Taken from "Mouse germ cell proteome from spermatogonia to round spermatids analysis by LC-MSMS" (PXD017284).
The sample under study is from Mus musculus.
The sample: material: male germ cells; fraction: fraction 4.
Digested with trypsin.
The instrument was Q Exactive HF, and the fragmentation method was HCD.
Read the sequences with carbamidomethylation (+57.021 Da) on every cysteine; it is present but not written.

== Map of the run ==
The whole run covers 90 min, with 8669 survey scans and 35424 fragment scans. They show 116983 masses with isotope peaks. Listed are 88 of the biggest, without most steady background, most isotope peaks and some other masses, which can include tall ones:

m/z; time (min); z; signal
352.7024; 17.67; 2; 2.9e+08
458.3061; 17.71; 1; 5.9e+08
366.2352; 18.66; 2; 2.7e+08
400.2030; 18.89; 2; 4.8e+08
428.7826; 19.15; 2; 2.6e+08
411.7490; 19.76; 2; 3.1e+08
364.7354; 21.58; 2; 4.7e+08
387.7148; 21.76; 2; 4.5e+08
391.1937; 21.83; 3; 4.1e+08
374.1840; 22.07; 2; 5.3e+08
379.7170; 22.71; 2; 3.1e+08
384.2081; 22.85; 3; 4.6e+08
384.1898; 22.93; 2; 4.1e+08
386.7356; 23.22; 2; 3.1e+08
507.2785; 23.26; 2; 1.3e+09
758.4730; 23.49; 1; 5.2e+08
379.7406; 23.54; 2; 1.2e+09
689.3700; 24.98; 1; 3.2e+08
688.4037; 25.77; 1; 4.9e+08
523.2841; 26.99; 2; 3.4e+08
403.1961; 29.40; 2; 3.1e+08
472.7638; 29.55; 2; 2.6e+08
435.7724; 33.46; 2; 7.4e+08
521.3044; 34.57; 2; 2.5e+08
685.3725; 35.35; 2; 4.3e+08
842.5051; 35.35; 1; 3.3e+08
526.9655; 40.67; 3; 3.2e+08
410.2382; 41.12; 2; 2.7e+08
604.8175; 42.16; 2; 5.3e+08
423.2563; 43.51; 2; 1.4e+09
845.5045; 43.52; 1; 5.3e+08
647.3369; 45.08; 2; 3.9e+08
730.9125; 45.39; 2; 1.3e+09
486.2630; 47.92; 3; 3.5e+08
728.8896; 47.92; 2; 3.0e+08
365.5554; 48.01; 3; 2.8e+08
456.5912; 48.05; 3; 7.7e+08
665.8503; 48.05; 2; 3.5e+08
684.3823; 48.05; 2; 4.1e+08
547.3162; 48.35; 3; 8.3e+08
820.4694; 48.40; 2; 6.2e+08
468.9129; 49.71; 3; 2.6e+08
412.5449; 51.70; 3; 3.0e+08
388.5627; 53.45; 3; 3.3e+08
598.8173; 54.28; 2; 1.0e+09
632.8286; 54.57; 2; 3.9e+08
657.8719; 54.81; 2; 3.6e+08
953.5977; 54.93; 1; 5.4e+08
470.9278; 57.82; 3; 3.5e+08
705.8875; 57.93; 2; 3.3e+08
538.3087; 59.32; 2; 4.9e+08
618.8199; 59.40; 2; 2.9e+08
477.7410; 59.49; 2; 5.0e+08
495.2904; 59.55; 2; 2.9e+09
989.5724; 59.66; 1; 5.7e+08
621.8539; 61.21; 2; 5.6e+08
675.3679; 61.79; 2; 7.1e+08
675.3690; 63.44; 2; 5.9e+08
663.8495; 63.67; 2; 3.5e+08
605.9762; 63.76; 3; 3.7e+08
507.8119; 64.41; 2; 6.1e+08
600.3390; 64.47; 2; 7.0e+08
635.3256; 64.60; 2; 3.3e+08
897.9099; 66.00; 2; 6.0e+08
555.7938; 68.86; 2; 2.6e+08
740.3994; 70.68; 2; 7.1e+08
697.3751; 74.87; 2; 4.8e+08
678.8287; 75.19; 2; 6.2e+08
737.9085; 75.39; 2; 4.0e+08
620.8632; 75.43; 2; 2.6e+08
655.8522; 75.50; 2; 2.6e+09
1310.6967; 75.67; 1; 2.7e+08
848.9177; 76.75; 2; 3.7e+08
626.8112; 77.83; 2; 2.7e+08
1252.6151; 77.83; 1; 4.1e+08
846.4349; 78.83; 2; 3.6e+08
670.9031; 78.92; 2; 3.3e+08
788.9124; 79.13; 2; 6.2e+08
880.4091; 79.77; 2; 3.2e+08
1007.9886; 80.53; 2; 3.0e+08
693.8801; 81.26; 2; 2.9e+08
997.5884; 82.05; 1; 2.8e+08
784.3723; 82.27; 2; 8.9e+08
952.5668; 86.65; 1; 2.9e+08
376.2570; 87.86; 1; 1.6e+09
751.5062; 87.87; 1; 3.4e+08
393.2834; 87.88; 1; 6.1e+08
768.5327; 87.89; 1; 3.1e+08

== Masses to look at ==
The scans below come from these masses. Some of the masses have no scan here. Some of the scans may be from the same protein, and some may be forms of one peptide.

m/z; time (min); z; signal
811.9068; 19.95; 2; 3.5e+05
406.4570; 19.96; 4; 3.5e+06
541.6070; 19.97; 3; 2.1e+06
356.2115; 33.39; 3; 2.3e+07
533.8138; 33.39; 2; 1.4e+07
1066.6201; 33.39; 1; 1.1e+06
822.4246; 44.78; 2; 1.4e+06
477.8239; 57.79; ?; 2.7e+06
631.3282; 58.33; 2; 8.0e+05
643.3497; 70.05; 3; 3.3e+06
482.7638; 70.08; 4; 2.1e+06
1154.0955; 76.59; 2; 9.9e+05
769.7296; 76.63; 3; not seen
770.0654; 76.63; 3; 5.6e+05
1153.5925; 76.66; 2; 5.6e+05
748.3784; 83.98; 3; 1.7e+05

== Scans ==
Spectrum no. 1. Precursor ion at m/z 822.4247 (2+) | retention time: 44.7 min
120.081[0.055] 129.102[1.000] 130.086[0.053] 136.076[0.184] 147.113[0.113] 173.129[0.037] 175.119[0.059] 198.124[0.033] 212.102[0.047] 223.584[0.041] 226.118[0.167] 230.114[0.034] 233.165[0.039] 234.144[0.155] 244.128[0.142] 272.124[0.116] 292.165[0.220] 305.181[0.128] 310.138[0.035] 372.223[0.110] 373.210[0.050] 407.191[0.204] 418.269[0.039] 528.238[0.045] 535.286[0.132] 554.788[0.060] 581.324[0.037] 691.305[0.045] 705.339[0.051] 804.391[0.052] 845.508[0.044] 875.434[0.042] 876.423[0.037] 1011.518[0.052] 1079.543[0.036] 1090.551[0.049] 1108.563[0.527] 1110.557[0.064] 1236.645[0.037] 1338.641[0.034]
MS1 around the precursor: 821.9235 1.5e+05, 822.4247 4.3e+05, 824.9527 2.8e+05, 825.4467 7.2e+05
Best match: YKDKPPDFAYLASK with an M+1 precursor, 99%
Protein: RNA N(6)-adenosine-methyltransferase METTL16 (Mettl16, Q9CQG2)
What each peak is: 120.081 = imm F, 129.102 = y1-H2O+, 130.086 = y1-NH3+, 136.076 = imm Y, 147.113 = y1+, 234.144 = y2+, 244.128 = internal-KD, 292.165 = b2+, 305.181 = y3+, 310.138 = internal-PPD, 372.223 = internal-KDK, 407.191 = b3+, 418.269 = y4+, 535.286 = b4+, 554.788 = y10++, 581.324 = y5+, 691.305 = internal-PPDFAY, 1011.518 = y9+, 1090.551 = y10-H2O+, 1108.563 = y10+, 1236.645 = y11+

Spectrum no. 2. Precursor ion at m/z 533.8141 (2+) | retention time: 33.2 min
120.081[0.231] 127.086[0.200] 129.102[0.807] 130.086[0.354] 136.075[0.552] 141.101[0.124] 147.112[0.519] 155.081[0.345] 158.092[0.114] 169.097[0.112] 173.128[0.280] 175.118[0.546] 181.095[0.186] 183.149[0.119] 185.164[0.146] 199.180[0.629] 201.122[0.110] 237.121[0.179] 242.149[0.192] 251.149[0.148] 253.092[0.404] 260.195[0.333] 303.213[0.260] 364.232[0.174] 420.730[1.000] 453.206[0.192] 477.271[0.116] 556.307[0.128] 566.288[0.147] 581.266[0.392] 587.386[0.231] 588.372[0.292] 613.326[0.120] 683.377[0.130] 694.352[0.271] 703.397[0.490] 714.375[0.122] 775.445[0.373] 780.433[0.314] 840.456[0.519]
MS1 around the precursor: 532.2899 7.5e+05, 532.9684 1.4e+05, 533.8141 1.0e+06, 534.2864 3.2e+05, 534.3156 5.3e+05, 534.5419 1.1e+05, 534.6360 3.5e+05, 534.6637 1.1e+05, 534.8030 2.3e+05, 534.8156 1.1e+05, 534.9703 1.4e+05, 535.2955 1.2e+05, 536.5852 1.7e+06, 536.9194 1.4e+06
Best match: IIHDSLQLK, 99%
Protein: RNA N(6)-adenosine-methyltransferase METTL16 (Mettl16, Q9CQG2)
What each peak is: 129.102 = y1-H2O+, 130.086 = y1-NH3+, 147.112 = y1+, 199.180 = a2+, 260.195 = y2+, 364.232 = b3+, 420.730 = y7++, 453.206 = internal-IHDS, 477.271 = y8++, 566.288 = b5+, 588.372 = y5+, 703.397 = y6+, 840.456 = y7+

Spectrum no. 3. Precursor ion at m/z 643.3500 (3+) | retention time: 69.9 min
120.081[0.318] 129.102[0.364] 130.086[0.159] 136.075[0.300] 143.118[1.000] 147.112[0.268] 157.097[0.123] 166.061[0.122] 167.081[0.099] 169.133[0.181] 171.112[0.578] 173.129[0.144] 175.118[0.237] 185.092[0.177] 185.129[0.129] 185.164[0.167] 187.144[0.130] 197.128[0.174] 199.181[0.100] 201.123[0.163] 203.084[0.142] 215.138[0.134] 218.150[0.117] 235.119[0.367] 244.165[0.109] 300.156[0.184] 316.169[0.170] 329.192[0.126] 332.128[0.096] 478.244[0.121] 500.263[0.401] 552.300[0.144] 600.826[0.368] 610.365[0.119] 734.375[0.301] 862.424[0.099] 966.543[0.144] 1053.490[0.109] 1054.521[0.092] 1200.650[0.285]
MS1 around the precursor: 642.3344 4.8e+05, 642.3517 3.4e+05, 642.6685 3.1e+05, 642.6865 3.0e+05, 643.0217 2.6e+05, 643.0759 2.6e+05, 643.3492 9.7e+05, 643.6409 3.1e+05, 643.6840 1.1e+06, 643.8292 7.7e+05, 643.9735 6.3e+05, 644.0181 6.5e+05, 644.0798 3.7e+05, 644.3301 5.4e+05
Best match: GLEMALLPHLQDHNLVK, 90%
Protein: Conserved oligomeric Golgi complex subunit 7 (Cog7, Q3UM29)
What each peak is: 129.102 = y1-H2O+, 130.086 = y1-NH3+, 143.118 = a2+, 147.112 = y1+, 171.112 = b2+, 300.156 = b3+, 316.169 = internal-MAL, 332.128 = internal-EMA, 552.300 = y9++, 600.826 = y10++, 610.365 = y5+, 966.543 = y8+, 1200.650 = y10+

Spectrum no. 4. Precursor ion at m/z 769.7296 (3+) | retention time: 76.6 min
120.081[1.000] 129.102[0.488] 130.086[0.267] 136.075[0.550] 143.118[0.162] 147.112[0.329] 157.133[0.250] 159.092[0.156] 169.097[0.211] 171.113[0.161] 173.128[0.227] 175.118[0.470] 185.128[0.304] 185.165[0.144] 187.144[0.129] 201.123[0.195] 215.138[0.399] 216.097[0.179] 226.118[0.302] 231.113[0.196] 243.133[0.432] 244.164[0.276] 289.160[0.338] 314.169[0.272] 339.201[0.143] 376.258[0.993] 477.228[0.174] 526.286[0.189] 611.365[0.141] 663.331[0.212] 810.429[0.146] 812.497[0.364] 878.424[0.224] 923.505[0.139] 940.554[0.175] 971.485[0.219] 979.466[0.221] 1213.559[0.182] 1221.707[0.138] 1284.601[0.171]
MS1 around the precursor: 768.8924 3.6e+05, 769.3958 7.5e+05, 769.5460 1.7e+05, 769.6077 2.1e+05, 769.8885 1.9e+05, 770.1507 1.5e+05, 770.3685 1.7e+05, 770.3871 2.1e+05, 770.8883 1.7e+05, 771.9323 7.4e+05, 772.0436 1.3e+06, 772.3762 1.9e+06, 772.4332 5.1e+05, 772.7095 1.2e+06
Best match: LEALASPQIVASFTSQSVDQSK with an M+1 precursor, 99%
Protein: a variant or close relative of Conserved oligomeric Golgi complex subunit 7 (Cog7, Q3UM29)
What each peak is: 120.081 = imm F, 129.102 = y1-H2O+, 130.086 = y1-NH3+, 147.112 = y1+, 215.138 = a2+, 243.133 = b2+, 314.169 = b3+, 339.201 = internal-PQI, 477.228 = y4+, 663.331 = y6+, 810.429 = b8+, 878.424 = y8+, 923.505 = b9+, 979.466 = y9+, 1213.559 = y11+, 1284.601 = y12+

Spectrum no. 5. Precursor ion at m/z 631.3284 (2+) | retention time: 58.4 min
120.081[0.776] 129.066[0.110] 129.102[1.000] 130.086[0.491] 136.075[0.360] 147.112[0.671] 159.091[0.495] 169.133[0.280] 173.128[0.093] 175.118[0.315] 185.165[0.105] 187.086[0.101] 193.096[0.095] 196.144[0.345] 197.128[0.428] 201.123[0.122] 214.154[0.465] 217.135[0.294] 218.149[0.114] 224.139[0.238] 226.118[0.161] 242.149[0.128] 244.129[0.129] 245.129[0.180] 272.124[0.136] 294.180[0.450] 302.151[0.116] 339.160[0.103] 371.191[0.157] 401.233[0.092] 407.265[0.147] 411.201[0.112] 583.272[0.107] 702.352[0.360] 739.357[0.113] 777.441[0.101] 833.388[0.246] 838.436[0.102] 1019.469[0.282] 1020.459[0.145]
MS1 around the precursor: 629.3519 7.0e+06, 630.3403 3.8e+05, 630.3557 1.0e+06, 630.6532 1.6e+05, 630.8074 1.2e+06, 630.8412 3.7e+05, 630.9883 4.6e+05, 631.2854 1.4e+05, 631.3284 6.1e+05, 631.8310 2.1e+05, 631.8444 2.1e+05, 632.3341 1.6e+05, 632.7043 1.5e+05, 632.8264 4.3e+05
Best match: PPFFANQLEAK, 15%; QIEAQM[Oxidation]TRIR, 15%
More than one sequence is compatible with the scan.
Protein: RNA N(6)-adenosine-methyltransferase METTL16 (Mettl16, Q9CQG2), if the peptide is right
What each peak is for the first candidate: 120.081 = imm F, 129.102 = y1-H2O+, 130.086 = y1-NH3+, 147.112 = y1+, 201.123 = y2-NH3+, 218.149 = y2+, 371.191 = internal-QLE

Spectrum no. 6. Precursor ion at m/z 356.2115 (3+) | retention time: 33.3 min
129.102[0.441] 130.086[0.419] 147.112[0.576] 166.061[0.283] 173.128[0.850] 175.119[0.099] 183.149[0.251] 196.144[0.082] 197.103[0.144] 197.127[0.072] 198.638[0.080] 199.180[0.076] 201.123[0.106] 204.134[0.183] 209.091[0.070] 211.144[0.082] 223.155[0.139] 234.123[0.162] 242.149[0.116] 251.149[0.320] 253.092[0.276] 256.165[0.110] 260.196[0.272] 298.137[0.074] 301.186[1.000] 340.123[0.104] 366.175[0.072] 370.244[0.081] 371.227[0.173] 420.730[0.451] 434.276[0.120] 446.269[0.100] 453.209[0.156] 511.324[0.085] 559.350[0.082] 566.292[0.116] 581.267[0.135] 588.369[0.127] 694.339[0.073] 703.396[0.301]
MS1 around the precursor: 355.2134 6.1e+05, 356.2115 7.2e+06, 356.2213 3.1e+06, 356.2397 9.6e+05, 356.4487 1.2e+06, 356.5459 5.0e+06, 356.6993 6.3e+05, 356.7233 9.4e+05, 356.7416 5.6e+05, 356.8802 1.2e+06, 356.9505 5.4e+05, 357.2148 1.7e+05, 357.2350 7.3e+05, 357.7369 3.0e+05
Same neutral mass as scan 2, at another charge and at about the same time. The peaks in common include that scan's b5+, y1+, y2+, y5+, y6+ and y7++.
Best match: IIHDSLQLK, 99%
Protein: RNA N(6)-adenosine-methyltransferase METTL16 (Mettl16, Q9CQG2)
What each peak is: 129.102 = y1-H2O+, 130.086 = y1-NH3+, 147.112 = y1+, 199.180 = a2+, 260.196 = y2+, 340.123 = internal-HDS, 366.175 = internal-IHD, 370.244 = y3-H2O+, 371.227 = y3-NH3+, 420.730 = y7++, 453.209 = internal-IHDS, 566.292 = b5+, 588.369 = y5+, 703.396 = y6+

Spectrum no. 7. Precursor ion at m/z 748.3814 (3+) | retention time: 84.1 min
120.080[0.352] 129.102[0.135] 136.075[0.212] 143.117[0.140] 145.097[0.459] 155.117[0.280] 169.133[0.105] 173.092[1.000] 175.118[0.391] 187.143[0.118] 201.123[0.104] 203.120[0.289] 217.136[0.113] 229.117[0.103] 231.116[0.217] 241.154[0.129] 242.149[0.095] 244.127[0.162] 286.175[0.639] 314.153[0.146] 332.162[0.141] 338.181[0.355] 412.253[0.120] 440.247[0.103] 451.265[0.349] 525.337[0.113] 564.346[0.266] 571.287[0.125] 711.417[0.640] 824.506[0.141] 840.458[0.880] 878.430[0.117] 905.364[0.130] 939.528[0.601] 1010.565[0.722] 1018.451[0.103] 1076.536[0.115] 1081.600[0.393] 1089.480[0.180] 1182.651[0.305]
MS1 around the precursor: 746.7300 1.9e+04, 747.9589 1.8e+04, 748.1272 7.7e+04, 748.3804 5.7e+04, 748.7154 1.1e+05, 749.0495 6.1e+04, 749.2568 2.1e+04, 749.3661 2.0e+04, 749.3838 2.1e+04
Best match: TALMTAAESGQTAAVEFLLYR, 99%
Protein: Serine/threonine-protein phosphatase 6 regulatory ankyrin repeat subunit C (Ankrd52, Q8BTI7)
What each peak is: 120.080 = imm F, 136.075 = imm Y, 145.097 = a2+, 173.092 = b2+, 175.118 = y1+, 201.123 = internal-VE-CO, 229.117 = internal-VE, 242.149 = internal-AAV, 244.127 = internal-TAA, 286.175 = b3+, 338.181 = y2+, 451.265 = y3+, 564.346 = y4+, 571.287 = b6-H2O+, 711.417 = y5+, 840.458 = y6+, 939.528 = y7+, 1010.565 = y8+, 1081.600 = y9+, 1182.651 = y10+

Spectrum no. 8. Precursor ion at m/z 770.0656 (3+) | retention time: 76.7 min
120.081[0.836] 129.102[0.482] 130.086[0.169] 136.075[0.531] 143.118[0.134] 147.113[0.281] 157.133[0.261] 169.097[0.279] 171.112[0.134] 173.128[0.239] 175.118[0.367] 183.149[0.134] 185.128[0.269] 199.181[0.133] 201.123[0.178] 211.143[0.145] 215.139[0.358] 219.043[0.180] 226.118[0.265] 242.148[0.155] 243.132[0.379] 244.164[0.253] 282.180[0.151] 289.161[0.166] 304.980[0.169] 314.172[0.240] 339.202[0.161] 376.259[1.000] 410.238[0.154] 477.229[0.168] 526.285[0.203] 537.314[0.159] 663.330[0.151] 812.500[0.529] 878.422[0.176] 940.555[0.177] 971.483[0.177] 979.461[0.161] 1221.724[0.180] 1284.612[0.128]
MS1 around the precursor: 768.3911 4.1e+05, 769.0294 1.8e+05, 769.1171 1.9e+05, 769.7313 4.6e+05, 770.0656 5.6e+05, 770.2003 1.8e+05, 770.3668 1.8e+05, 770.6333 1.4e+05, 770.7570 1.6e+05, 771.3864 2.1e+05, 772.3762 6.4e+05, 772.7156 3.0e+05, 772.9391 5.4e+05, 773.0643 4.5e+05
Best match: LEALASPQIVASFTSQSVDQSK with an M+2 precursor, 90%
Protein: a variant or close relative of Conserved oligomeric Golgi complex subunit 7 (Cog7, Q3UM29)
What each peak is: 120.081 = imm F, 129.102 = y1-H2O+, 130.086 = y1-NH3+, 147.113 = y1+, 215.139 = a2+, 243.132 = b2+, 314.172 = b3+, 339.202 = internal-PQI, 477.229 = y4+, 663.330 = y6+, 878.422 = y8+, 979.461 = y9+, 1284.612 = y12+

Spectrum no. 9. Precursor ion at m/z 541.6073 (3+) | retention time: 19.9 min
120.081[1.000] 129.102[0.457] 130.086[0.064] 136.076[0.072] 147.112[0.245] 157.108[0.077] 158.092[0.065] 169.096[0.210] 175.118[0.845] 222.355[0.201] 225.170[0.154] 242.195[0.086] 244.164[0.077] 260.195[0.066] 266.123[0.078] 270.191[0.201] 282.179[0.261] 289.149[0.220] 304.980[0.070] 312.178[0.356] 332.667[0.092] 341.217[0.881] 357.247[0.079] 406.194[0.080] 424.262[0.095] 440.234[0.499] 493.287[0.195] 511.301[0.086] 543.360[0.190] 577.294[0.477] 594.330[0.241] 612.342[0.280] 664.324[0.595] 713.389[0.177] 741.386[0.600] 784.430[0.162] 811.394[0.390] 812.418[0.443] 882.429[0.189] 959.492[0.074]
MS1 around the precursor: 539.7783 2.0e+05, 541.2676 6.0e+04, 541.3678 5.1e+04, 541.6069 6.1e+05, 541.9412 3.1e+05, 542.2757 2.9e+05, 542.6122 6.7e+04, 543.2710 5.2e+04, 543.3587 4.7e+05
Best match: RIPGSTEAFSHQHR, 99%
Protein: Paired amphipathic helix protein Sin3a (Sin3a, Q60520)
What each peak is: 120.081 = imm F, 157.108 = y1-H2O+, 158.092 = y1-NH3+, 175.118 = y1+, 242.195 = a2+, 266.123 = internal-HQ, 270.191 = b2+, 289.149 = y4++, 312.178 = y2+, 332.667 = y5++, 406.194 = y6++, 424.262 = b4+, 440.234 = y3+, 493.287 = b5-H2O+, 511.301 = b5+, 577.294 = y4+, 594.330 = b6-H2O+, 612.342 = b6+, 664.324 = y5+, 713.389 = a7+, 741.386 = b7+, 784.430 = a8+, 811.394 = y6+, 812.418 = b8+, 882.429 = y7+, 959.492 = b9+

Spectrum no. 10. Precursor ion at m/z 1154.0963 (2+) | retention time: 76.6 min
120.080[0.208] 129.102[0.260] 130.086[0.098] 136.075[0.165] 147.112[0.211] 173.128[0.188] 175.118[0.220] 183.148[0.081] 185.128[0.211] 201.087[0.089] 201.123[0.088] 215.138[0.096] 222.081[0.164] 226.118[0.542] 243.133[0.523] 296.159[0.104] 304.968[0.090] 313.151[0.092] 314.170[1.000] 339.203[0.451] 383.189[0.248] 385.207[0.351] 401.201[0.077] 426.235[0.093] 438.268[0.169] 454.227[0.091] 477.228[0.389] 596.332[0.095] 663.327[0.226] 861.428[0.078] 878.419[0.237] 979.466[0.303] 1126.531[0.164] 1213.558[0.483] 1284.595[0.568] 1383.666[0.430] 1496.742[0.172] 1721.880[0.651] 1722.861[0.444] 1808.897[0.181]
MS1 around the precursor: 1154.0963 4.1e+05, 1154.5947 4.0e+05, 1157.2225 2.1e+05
Best match: LEALASPQIVASFTSQSVDQSK with an M+1 precursor, 98%
Protein: a variant or close relative of Conserved oligomeric Golgi complex subunit 7 (Cog7, Q3UM29)
What each peak is: 120.080 = imm F, 129.102 = y1-H2O+, 130.086 = y1-NH3+, 147.112 = y1+, 185.128 = internal-AL, 201.087 = internal-EA, 215.138 = a2+, 226.118 = internal-PQ, 243.133 = b2+, 296.159 = b3-H2O+, 313.151 = internal-SPQ, 314.170 = b3+, 339.203 = internal-PQI, 385.207 = internal-EALA, 426.235 = internal-SPQI, 438.268 = internal-PQIV, 477.228 = y4+, 663.327 = y6+, 861.428 = y16++, 878.419 = y8+, 979.466 = y9+, 1126.531 = y10+, 1213.558 = y11+, 1284.595 = y12+, 1383.666 = y13+, 1496.742 = y14+, 1721.880 = y16+, 1808.897 = y17+

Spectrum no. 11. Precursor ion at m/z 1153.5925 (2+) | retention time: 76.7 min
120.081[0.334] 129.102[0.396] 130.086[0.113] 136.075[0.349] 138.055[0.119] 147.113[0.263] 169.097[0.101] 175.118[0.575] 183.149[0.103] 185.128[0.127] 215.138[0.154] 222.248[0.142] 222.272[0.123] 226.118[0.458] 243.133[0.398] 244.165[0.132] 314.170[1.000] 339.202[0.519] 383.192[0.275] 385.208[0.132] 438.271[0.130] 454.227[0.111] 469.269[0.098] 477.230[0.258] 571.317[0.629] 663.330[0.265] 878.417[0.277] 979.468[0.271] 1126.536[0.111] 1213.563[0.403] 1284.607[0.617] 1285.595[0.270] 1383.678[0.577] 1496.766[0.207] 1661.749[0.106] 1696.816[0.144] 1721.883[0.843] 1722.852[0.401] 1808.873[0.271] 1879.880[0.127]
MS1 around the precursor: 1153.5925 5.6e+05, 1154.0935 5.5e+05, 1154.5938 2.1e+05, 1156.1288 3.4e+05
Best match: LEALASPQIVASFTSQSVDQSK, 98%
Protein: a variant or close relative of Conserved oligomeric Golgi complex subunit 7 (Cog7, Q3UM29)
What each peak is: 120.081 = imm F, 129.102 = y1-H2O+, 130.086 = y1-NH3+, 147.113 = y1+, 185.128 = internal-AL, 215.138 = a2+, 226.118 = internal-PQ, 243.133 = b2+, 314.170 = b3+, 339.202 = internal-PQI, 385.208 = internal-EALA, 438.271 = internal-PQIV, 477.230 = y4+, 663.330 = y6+, 878.417 = y8+, 979.468 = y9+, 1126.536 = y10+, 1213.563 = y11+, 1284.607 = y12+, 1383.678 = y13+, 1496.766 = y14+, 1721.883 = y16+

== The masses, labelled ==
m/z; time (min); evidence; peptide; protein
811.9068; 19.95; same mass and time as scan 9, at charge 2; RIPGSTEAFSHQHR; Sin3a
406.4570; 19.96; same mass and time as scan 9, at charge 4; RIPGSTEAFSHQHR; Sin3a
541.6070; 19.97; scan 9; RIPGSTEAFSHQHR; Sin3a
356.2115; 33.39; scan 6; IIHDSLQLK; Mettl16
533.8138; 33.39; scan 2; IIHDSLQLK; Mettl16
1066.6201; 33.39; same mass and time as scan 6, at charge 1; IIHDSLQLK; Mettl16
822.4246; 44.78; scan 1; YKDKPPDFAYLASK with an M+1 precursor; Mettl16
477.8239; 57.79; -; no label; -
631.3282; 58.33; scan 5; PPFFANQLEAK (only a guess); Mettl16, if the peptide is right
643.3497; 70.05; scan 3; GLEMALLPHLQDHNLVK; Cog7
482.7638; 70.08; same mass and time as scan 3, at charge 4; GLEMALLPHLQDHNLVK; Cog7
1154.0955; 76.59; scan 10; LEALASPQIVASFTSQSVDQSK with an M+1 precursor; a variant or close relative of Cog7
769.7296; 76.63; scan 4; LEALASPQIVASFTSQSVDQSK with an M+1 precursor; a variant or close relative of Cog7
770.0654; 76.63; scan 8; LEALASPQIVASFTSQSVDQSK with an M+2 precursor; a variant or close relative of Cog7
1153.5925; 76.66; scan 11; LEALASPQIVASFTSQSVDQSK; a variant or close relative of Cog7
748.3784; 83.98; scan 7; TALMTAAESGQTAAVEFLLYR; Ankrd52

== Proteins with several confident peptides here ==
- Scans 1, 2 and 6: 2 peptides of RNA N(6)-adenosine-methyltransferase METTL16 (Mettl16, Q9CQG2). These scans cover residues 13-26 and 231-239 of its 553 residues. Scan 5 may belong here too.
- Scans 3, 4, 8, 10 and 11: 2 peptides of Conserved oligomeric Golgi complex subunit 7 (Cog7, Q3UM29) or of its close relatives.